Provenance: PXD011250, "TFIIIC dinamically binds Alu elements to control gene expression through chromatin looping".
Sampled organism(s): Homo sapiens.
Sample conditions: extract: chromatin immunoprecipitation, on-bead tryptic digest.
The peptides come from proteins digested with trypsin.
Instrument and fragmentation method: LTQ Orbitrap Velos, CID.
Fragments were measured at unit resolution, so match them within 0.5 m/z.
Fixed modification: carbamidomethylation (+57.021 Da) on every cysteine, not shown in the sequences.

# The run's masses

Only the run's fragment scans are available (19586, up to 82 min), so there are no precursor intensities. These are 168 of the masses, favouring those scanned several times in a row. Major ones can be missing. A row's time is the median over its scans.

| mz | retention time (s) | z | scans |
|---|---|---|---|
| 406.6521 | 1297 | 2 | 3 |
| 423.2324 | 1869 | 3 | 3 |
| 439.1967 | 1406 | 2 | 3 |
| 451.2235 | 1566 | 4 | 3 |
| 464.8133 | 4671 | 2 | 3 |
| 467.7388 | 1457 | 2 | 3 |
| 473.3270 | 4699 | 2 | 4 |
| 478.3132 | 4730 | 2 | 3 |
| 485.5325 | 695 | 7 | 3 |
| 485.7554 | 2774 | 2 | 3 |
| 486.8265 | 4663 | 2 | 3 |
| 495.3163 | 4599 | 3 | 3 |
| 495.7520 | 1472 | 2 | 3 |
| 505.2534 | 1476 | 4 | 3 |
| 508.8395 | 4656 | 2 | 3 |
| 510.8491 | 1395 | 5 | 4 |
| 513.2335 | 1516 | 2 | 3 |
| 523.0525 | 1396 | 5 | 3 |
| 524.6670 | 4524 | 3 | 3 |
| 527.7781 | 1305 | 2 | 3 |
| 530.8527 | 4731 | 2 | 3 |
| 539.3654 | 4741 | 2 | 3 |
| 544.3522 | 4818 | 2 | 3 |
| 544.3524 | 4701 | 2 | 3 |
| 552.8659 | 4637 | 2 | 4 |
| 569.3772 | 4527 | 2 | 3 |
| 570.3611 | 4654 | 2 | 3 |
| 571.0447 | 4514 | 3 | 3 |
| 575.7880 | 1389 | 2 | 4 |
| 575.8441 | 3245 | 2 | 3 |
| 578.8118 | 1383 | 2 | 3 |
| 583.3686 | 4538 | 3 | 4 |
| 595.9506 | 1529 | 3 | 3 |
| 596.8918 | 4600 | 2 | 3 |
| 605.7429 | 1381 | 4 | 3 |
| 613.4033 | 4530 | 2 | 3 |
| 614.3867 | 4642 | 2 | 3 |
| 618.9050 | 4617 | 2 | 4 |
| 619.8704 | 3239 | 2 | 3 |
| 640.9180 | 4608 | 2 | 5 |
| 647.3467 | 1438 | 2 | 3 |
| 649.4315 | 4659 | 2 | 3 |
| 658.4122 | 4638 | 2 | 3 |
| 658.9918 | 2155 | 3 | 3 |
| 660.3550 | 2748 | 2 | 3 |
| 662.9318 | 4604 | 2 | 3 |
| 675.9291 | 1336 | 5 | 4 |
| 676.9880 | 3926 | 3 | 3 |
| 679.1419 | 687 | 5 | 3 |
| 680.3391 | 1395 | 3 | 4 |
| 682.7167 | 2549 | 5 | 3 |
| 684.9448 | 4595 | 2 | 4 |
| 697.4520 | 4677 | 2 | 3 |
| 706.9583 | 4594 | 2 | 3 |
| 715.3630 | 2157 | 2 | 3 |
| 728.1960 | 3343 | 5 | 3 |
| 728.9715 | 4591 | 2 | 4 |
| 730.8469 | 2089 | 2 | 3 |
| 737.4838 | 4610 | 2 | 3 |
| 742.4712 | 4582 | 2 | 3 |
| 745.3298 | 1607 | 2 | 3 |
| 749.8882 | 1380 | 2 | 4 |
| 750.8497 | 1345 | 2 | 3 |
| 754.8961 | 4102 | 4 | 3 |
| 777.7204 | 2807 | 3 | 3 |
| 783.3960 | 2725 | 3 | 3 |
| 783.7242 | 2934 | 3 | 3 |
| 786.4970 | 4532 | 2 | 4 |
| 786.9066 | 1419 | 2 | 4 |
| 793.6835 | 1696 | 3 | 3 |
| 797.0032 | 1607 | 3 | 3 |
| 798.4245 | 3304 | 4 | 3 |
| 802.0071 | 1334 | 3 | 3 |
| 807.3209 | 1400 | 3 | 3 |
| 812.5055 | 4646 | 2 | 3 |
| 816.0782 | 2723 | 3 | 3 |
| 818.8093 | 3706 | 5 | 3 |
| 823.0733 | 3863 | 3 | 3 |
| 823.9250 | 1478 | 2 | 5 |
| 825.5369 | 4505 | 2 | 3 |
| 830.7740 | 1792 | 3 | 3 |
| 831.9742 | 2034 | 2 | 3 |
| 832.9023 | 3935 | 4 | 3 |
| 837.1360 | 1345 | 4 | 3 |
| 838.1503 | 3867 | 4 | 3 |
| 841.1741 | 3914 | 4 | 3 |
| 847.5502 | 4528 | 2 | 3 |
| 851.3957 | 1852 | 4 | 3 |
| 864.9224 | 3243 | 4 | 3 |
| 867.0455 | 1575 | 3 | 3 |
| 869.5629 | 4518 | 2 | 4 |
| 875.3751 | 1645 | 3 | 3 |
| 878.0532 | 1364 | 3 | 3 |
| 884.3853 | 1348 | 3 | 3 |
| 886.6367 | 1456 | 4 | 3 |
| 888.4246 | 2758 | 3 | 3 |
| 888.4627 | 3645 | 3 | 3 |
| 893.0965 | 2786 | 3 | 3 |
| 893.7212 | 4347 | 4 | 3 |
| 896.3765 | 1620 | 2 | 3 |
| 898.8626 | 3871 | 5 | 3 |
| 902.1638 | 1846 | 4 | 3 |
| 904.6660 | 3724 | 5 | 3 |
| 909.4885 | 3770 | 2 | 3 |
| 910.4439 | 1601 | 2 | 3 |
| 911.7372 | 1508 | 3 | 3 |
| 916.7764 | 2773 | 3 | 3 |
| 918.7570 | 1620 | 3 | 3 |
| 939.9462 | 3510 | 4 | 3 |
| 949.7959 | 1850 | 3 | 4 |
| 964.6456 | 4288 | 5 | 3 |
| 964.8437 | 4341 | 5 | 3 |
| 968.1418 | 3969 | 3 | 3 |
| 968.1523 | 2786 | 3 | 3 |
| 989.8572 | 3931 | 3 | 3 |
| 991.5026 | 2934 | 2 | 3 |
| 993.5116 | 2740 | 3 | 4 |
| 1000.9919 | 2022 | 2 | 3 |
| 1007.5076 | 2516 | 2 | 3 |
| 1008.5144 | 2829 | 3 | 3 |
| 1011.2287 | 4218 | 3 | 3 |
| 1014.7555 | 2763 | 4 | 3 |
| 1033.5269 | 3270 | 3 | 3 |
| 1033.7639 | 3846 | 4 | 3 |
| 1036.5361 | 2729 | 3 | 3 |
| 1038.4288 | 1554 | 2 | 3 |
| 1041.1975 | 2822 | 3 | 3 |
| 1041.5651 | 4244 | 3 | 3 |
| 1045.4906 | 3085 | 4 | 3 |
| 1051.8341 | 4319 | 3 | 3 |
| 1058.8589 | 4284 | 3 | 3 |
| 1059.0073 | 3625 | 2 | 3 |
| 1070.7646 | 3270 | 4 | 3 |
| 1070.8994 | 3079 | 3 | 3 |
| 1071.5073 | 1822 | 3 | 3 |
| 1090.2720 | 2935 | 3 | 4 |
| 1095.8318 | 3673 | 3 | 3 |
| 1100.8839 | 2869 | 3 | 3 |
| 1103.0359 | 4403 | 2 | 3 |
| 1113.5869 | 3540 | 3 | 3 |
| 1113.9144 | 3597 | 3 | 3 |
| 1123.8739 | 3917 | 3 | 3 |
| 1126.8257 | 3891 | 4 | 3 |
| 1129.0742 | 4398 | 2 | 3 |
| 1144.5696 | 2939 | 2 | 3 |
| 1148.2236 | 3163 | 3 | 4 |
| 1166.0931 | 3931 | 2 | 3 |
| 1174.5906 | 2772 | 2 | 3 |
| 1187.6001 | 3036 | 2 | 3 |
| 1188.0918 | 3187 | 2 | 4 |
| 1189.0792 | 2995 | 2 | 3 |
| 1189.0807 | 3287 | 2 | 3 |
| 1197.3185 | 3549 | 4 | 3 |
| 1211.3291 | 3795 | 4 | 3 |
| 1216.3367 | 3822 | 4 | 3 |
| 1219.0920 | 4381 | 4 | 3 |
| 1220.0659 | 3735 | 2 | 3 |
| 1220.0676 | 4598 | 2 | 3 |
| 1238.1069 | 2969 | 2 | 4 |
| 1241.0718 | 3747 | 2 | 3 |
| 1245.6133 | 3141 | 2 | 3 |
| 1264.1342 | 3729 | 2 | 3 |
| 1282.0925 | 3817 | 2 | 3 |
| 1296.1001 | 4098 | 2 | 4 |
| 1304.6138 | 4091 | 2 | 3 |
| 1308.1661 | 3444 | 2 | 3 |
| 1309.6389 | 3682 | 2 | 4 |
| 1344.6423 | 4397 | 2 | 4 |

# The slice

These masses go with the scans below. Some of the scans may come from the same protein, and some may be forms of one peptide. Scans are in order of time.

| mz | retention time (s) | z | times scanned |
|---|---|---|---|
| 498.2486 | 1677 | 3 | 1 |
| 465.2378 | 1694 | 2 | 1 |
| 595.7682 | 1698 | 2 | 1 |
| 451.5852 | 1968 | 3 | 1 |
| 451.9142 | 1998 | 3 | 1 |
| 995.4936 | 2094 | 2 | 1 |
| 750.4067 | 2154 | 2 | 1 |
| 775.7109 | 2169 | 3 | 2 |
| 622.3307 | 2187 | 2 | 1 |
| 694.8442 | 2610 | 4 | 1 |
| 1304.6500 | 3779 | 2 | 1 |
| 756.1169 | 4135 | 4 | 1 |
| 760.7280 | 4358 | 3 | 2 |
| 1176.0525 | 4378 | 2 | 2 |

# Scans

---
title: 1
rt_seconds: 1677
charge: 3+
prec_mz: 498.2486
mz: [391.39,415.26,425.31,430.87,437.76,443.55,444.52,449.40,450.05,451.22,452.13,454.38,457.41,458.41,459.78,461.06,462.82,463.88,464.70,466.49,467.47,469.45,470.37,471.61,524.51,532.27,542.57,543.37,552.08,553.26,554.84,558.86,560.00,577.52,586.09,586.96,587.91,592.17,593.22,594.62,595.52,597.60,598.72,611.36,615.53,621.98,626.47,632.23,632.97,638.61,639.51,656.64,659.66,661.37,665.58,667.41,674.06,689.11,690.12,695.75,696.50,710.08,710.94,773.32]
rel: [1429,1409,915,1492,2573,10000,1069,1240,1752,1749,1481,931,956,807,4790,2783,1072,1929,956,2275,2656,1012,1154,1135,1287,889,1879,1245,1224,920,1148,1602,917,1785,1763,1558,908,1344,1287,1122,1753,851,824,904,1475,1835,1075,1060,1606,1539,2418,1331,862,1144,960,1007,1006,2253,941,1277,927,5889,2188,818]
Plausible peptides: none found

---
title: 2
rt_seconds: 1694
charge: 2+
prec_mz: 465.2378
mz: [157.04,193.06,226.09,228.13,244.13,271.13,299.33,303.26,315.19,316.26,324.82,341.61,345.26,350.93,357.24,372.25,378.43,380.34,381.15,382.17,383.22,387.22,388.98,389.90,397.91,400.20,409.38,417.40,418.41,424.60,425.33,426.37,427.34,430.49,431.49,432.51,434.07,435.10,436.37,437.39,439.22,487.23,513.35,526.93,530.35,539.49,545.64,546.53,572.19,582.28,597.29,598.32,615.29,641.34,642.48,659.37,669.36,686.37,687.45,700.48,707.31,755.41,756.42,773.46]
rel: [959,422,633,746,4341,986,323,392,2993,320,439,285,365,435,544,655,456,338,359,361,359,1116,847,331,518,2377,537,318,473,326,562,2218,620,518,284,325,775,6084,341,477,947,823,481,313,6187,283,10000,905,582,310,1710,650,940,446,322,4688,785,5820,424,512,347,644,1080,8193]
Plausible peptides:
* LNSENQPK (prob. 85%)
Source protein: Transcription initiation factor TFIID subunit 3 (TAF3, Q5VWG9)
Ions assigned:
- b2, 228.13
- y2, 244.13
- b3, 315.19
- y3, 372.25
- y5-H2O, 597.29
- y5, 615.29
- b6-NH3, 669.36
- b6, 686.37
- b6 M+1, 687.45
- a7, 755.41

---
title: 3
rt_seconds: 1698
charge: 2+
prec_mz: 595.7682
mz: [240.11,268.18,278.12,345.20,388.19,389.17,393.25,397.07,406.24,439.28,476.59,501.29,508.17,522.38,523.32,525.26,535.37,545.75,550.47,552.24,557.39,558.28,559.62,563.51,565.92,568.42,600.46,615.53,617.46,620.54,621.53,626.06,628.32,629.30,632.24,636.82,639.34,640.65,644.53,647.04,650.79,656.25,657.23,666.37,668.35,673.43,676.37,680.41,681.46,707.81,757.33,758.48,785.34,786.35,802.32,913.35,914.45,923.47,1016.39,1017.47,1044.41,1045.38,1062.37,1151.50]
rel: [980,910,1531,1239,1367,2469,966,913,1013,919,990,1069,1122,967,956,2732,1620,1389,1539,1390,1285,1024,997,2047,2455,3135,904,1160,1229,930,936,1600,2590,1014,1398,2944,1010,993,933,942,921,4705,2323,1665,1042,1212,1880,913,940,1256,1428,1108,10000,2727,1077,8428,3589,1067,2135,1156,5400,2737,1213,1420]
Plausible peptides:
* [Gln->pyro-Glu]-QREQMEQMK (prob. 99%)
Source protein: Protein FAM50A (FAM50A, Q14320)
Ions assigned:
- a2, 240.11
- b2, 268.18
- y2, 278.12
- y3-H2O, 388.19
- b3, 397.07
- y3, 406.24
- b4-NH3, 508.17
- b4, 525.26
- y4, 535.37
- a5, 628.32
- b5, 656.25
- b5 M+1, 657.23
- y5, 666.37
- a6, 757.33
- b6, 785.34
- b6 M+1, 786.35
- b7, 913.35
- b7 M+1, 914.45
- y7, 923.47
- b8, 1044.41
- b8 M+1, 1045.38

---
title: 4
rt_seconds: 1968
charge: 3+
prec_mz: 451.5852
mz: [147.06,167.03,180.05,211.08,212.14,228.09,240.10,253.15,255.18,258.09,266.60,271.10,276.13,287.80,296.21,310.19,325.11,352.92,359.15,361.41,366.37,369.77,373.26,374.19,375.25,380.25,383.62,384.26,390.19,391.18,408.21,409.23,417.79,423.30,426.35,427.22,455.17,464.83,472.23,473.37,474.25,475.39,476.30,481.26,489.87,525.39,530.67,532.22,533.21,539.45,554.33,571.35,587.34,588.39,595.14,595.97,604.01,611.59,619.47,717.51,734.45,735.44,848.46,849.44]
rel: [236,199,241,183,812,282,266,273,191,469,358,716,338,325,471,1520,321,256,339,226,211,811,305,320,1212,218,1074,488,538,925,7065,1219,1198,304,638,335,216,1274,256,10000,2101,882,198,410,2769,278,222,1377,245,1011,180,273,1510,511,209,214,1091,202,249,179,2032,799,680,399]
Plausible peptides:
* NRHPNFLVVEK (prob. 99%)
Source protein: V-type proton ATPase subunit F (ATP6V1F, Q16864)
Ions assigned:
- y1, 147.06
- y2-H2O, 258.09
- b2, 271.10
- y2, 276.13
- b5++, 310.19
- y3, 375.25
- a3, 380.25
- b6++, 383.62
- b3-H2O, 390.19
- b3-NH3, 391.18
- b3, 408.21
- b3 M+1, 409.23
- y8++, 473.37
- y4, 474.25
- y4 M+1, 475.39
- b8++, 489.87
- b9++, 539.45
- y5, 587.34
- y5 M+1, 588.39
- b10++, 604.01
- y6, 734.45
- y6 M+1, 735.44
- y7, 848.46
- y7 M+1, 849.44

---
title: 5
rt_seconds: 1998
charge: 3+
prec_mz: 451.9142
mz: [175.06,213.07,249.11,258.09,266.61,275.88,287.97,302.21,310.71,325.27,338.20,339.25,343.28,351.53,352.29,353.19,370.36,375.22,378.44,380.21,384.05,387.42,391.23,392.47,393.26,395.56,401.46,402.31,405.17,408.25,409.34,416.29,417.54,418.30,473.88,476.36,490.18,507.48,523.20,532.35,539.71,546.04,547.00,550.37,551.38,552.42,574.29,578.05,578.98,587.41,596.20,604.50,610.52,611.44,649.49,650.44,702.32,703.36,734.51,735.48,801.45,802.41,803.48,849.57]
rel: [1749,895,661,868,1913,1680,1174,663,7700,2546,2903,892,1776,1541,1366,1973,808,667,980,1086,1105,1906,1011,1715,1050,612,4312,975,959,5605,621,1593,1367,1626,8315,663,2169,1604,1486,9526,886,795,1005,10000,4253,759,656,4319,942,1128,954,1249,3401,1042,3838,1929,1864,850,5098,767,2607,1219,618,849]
Compared with scan 4, the neutral mass is about 0.99 Da heavier. Recurring here: that scan's b6++, b8++, b9++, b10++, y2, y3, y5 and y6.
Plausible peptides:
* NRHPN[Deamidated]FLVVEK (prob. 80%)
* N[Deamidated]RHPNFLVVEK (prob. 15%)
Source protein: V-type proton ATPase subunit F (ATP6V1F, Q16864)
Ions assigned for the leading candidate:
- y2-H2O, 258.09
- y2, 275.88
- b5++, 310.71
- y3, 375.22
- a3, 380.21
- b6++, 384.05
- b3, 408.25
- b3 M+1, 409.34
- y8++, 473.88
- b8++, 490.18
- b9++, 539.71
- y5, 587.41
- b10++, 604.50
- y6, 734.51
- y6 M+1, 735.48
- y7, 849.57

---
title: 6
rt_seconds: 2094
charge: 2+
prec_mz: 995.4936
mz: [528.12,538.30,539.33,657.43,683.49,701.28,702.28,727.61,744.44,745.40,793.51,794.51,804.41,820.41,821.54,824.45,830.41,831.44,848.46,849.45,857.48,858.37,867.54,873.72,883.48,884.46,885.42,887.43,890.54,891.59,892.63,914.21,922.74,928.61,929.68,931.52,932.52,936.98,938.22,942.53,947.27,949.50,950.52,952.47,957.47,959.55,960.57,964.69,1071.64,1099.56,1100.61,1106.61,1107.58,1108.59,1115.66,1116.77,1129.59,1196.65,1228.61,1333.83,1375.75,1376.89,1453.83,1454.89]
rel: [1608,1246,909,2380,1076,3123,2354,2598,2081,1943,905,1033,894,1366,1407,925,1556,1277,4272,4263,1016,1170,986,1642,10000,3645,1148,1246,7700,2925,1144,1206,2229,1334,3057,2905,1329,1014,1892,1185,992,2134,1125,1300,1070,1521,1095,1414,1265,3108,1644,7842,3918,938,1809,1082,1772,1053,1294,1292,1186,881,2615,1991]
Plausible peptides: unknown

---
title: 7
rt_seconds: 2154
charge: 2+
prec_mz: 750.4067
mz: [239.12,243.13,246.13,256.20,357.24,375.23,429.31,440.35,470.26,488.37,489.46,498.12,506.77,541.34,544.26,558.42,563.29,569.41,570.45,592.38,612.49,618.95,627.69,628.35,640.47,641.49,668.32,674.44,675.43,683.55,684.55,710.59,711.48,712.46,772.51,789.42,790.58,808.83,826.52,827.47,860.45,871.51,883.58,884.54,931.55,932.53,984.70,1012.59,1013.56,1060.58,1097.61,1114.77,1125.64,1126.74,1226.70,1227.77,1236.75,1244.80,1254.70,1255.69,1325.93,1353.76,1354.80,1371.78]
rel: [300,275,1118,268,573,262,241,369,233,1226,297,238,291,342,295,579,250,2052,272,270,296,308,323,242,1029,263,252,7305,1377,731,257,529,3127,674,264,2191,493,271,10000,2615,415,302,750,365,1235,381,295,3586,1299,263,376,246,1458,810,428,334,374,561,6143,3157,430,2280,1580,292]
Plausible peptides:
* VRALEAAN[Deamidated]GELEVK (prob. 99%)
Source protein: Keratin, type I cytoskeletal 19 (KRT19, P08727) (or a close relative)
Ions assigned:
- b2-NH3, 239.12
- y2, 246.13
- b2, 256.20
- y3-H2O, 357.24
- y3, 375.23
- b4, 440.35
- y4, 488.37
- y4 M+1, 489.46
- a5, 541.34
- b5, 569.41
- b5 M+1, 570.45
- a6, 612.49
- b6, 640.47
- b6 M+1, 641.49
- y6, 674.44
- y6 M+1, 675.43
- a7, 683.55
- b7, 711.48
- b7 M+1, 712.46
- y7-NH3, 772.51
- y7, 789.42
- y7 M+1, 790.58
- b8, 826.52
- b8 M+1, 827.47
- y8, 860.45
- b9, 883.58
- b9 M+1, 884.54
- y9, 931.55
- y9 M+1, 932.53
- b10, 1012.59
- b10 M+1, 1013.56
- y10, 1060.58
- a11, 1097.61
- b11, 1125.64
- b11 M+1, 1126.74
- b12-H2O, 1236.75
- y12, 1244.80
- b12, 1254.70
- b12 M+1, 1255.69
- b13, 1353.76
- b13 M+1, 1354.80

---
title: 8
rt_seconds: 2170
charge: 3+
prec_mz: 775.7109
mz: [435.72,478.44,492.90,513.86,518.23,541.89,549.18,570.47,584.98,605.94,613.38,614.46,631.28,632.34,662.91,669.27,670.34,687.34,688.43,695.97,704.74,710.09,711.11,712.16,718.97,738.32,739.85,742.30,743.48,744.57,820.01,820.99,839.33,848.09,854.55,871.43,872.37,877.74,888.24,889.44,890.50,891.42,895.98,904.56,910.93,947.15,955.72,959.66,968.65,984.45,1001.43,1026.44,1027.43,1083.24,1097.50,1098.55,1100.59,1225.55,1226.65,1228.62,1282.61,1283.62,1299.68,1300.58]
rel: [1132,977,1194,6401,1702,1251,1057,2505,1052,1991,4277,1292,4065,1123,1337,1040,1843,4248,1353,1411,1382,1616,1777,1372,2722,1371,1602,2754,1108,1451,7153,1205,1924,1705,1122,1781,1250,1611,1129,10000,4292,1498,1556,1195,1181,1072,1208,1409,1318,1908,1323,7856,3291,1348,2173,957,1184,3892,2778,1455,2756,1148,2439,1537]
Plausible peptides:
* QSAERNSNLVGAAHEELQQSR selected as M+1 (prob. 90%)
* DHFETLKNLENGFYINDQK (prob. 5%)
Source protein: Prelamin-A/C (LMNA, P02545)
Ions assigned for the leading candidate:
- y8++, 513.86
- y4, 518.23
- y10++ or y16+++, 584.98
- y11++, 613.38
- y5, 631.28
- y5 M+1, 632.34
- y12++, 662.91
- b6-NH3, 669.27
- y15++, 820.01
- y7-H2O, 871.43
- y7, 889.44
- y7 M+1, 890.50
- y8, 1026.44
- y8 M+1, 1027.43
- y9, 1097.50
- y11, 1225.55
- y11 M+1, 1226.65

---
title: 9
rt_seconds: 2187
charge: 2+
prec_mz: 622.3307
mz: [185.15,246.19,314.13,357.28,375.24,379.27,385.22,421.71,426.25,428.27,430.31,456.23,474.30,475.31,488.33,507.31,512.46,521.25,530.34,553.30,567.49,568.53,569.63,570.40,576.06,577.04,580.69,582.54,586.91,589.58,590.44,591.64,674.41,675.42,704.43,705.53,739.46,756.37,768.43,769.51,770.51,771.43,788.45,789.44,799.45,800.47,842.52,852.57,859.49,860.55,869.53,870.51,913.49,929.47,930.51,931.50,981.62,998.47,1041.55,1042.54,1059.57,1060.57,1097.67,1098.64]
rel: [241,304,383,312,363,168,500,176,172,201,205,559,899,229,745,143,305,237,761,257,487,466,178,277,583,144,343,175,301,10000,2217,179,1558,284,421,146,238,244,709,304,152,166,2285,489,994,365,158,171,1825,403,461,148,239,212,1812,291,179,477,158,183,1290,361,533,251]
Relative to scan 7, this peptide measures about 256.15 Da lighter. Recurring here: scan 7's y2, y3, y4 and y6. Moved by the same mass: scan 7's b8 to 570.40 (b6 here), b10 to 756.37 (b8 here), b11 to 869.53 (b9 here), b12 to 998.47 (b10 here), b13 to 1097.67 (b11 here).
Plausible peptides:
* ALEAANGELEVK (prob. 99%)
Source protein: Keratin, type I cytoskeletal 19 (KRT19, P08727) (or a close relative)
Ions assigned:
- b2, 185.15
- y2, 246.19
- b3, 314.13
- y3, 375.24
- b4, 385.22
- a5, 428.27
- y8++, 430.31
- b5, 456.23
- y4, 488.33
- y10++, 530.34
- b6-NH3, 553.30
- b6, 570.40
- y11++, 586.91
- y6, 674.41
- y6 M+1, 675.42
- b8, 756.37
- y7, 788.45
- y7 M+1, 789.44
- y8, 859.49
- y8 M+1, 860.55
- b9, 869.53
- b9 M+1, 870.51
- y9-NH3, 913.49
- y9, 930.51
- y9 M+1, 931.50
- b10, 998.47
- y10-H2O, 1041.55
- y10, 1059.57
- y10 M+1, 1060.57
- b11, 1097.67
- b11 M+1, 1098.64

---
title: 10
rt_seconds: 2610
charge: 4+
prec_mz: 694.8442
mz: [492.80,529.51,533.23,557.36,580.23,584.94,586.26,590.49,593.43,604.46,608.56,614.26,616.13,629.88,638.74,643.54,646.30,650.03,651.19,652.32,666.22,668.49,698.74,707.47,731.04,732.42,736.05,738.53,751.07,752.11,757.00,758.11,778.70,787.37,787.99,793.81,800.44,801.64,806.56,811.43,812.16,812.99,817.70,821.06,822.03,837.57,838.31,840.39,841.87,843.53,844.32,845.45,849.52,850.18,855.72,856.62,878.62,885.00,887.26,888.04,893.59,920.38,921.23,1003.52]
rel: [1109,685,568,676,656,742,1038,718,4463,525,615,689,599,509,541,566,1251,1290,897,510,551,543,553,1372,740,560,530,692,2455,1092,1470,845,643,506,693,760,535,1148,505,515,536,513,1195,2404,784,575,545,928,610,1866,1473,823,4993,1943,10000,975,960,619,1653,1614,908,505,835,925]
Plausible peptides:
* VINAAHSFYN[Deamidated]GTTTLPISDEDRTPR (prob. 75%)
Source protein: GMP synthase [glutamine-hydrolyzing] (GMPS, P49915), if the peptide is right
Ions assigned:
- y10++, 593.43
- y11++, 650.03
- y13++, 751.07
- y14++, 801.64
- y22+++, 817.70
- b8, 840.39
- y23-H2O+++, 849.52
- y23+++, 855.72
- y16++ or y24-H2O+++, 887.26
- b9, 1003.52

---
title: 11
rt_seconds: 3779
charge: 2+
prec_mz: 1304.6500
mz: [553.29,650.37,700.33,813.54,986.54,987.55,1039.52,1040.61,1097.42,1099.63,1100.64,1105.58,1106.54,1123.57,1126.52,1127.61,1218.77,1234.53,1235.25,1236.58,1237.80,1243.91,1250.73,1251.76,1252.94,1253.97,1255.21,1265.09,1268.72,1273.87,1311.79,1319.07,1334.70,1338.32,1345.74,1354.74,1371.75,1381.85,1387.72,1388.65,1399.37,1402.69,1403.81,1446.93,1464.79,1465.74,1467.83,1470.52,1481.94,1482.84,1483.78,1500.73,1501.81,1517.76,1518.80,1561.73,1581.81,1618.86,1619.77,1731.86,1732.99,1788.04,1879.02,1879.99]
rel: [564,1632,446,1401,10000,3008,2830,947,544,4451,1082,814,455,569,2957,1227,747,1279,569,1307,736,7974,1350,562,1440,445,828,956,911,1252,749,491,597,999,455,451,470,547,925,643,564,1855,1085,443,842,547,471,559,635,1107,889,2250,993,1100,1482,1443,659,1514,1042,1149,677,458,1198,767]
Plausible peptides:
* STLIN[Deamidated]SLFLTDLYSPEYPGPSHR (prob. 40%)
Source protein: Septin-7 (SEPTIN7, Q16181), if the peptide is right
Ions assigned:
- y5, 553.29
- y6, 650.37
- y7, 813.54
- y9, 1039.52
- y9 M+1, 1040.61
- y10, 1126.52
- y10 M+1, 1127.61
- y12, 1402.69
- y12 M+1, 1403.81
- b13-H2O, 1464.79
- b13, 1482.84
- b13 M+1, 1483.78
- y13-NH3, 1500.73
- y13-NH3 M+1, 1501.81
- y13, 1517.76
- y14, 1618.86
- y14 M+1, 1619.77
- y15, 1731.86
- y15 M+1, 1732.99
- y16, 1879.02
- y16 M+1, 1879.99

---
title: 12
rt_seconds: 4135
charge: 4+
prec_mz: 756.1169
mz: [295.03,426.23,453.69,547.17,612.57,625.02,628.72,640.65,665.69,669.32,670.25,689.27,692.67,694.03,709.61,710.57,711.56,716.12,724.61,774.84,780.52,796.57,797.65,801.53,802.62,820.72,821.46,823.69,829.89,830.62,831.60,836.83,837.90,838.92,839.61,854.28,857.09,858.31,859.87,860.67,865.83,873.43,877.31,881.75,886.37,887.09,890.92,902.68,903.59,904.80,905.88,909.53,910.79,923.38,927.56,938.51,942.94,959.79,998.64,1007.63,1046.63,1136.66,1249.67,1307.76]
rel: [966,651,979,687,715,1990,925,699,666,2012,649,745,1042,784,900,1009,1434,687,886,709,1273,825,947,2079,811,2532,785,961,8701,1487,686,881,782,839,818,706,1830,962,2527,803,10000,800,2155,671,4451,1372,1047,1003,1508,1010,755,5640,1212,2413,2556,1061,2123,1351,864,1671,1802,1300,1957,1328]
Plausible peptides:
* FFMPAWNLEIIGTYAQTEMGHGTHLR selected as M+1 (prob. 25%)
* FFMPAWN[Deamidated]LEIIGTYAQTEMGHGTHLR (prob. 15%)
Source protein: Isoform 2 of Peroxisomal acyl-coenzyme A oxidase 1 (ACOX1, Q15067-2) (or a close relative), if the peptide is right
Ions assigned for the leading candidate:
- b3, 426.23
- b6, 780.52
- y14++, 801.53
- y15++, 829.89
- y23+++, 865.83
- y16++, 886.37
- y24+++, 909.53
- y17++, 942.94
- b8 or y18++, 1007.63
- b9, 1136.66

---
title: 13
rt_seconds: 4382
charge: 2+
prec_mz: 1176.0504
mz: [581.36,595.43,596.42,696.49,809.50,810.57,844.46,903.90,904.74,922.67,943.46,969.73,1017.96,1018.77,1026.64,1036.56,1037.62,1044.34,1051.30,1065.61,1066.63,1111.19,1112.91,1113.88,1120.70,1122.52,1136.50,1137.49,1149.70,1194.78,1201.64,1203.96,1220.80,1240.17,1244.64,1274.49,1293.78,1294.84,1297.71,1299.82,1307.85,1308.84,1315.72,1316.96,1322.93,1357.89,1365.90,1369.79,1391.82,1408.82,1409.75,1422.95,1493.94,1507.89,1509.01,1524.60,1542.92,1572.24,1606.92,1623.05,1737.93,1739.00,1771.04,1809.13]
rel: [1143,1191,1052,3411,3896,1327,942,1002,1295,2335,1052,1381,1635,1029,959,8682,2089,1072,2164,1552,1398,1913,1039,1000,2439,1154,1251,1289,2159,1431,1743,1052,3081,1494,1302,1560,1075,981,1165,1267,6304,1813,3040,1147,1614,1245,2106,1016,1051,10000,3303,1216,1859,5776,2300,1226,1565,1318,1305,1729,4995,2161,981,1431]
Plausible peptides:
* SYYEAN[Deamidated]DVTSAINIIDEAFSK (prob. 98%)
Source protein: General transcription factor 3C polypeptide 3 (GTF3C3, Q9Y5Q9)
Ions assigned:
- y5, 581.36
- y6, 696.49
- y7, 809.50
- y7 M+1, 810.57
- b7, 844.46
- y8, 922.67
- b8, 943.46
- y18++, 969.73
- y9, 1036.56
- y9 M+1, 1037.62
- y19++, 1051.30
- y10, 1149.70
- y11, 1220.80
- b12-H2O, 1297.71
- y12, 1307.85
- y12 M+1, 1308.84
- b12, 1315.72
- y13-NH3, 1391.82
- y13, 1408.82
- y13 M+1, 1409.75
- y14, 1507.89
- y14 M+1, 1509.01
- b14, 1542.92
- y15, 1623.05
- y16, 1737.93
- y16 M+1, 1739.00
- b16, 1771.04
- y17, 1809.13

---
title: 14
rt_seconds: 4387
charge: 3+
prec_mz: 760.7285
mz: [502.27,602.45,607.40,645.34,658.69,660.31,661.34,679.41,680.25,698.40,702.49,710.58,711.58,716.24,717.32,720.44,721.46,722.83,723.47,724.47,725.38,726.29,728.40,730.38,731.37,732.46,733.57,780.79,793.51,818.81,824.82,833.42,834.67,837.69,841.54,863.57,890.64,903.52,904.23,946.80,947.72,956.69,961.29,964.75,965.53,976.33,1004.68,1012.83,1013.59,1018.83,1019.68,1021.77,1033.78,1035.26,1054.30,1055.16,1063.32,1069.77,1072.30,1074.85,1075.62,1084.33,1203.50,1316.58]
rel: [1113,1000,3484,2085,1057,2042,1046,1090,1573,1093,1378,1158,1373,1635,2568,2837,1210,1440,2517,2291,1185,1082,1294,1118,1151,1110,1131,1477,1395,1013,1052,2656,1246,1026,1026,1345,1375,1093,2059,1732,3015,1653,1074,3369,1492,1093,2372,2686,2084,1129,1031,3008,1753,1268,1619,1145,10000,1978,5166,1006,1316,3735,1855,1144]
Plausible peptides:
* LCWFLDEAAAR[Deamidated]LLTVPFEK (prob. 45%)
Source protein: 6-phosphogluconolactonase (PGLS, O95336), if the peptide is right
Ions assigned:
- b4, 607.40
- y6-H2O or b5-H2O, 702.49
- y6 or b5, 720.44
- y13++ or y18+++, 723.47
- y7, 833.42
- y15++, 837.69
- y8, 946.80
- b7, 964.75
- y18++, 1084.33

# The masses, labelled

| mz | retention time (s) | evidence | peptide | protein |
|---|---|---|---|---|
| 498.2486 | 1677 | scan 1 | not assigned | - |
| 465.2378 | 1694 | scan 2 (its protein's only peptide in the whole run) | LNSENQPK | TAF3 (rests on one peptide) |
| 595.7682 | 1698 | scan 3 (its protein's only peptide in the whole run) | [Gln->pyro-Glu]-QREQMEQMK | FAM50A (rests on one peptide) |
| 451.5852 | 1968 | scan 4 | NRHPNFLVVEK | ATP6V1F |
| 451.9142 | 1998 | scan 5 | NRHPN[Deamidated]FLVVEK (site uncertain) | ATP6V1F |
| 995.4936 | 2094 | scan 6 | not assigned | - |
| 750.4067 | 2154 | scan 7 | VRALEAAN[Deamidated]GELEVK | KRT19 (or a close relative) |
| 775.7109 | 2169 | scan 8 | QSAERNSNLVGAAHEELQQSR selected as M+1 | LMNA |
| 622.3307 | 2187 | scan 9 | ALEAANGELEVK | KRT19 (or a close relative) |
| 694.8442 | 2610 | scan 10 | VINAAHSFYN[Deamidated]GTTTLPISDEDRTPR (uncertain) | GMPS, if the peptide is right |
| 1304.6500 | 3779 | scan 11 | STLIN[Deamidated]SLFLTDLYSPEYPGPSHR (only a guess) | SEPTIN7, if the peptide is right |
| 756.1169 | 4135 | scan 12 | FFMPAWNLEIIGTYAQTEMGHGTHLR selected as M+1 (only a guess) | ACOX1 (or a close relative), if the peptide is right |
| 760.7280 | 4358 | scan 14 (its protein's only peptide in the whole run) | LCWFLDEAAAR[Deamidated]LLTVPFEK (only a guess) | PGLS, if the peptide is right (rests on one peptide) |
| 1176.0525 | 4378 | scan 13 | SYYEAN[Deamidated]DVTSAINIIDEAFSK | GTF3C3 |

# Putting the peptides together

- Scans 7 and 9: 2 peptides of Keratin, type I cytoskeletal 19 (KRT19, P08727). These scans cover residues 98-111 of its 400 residues.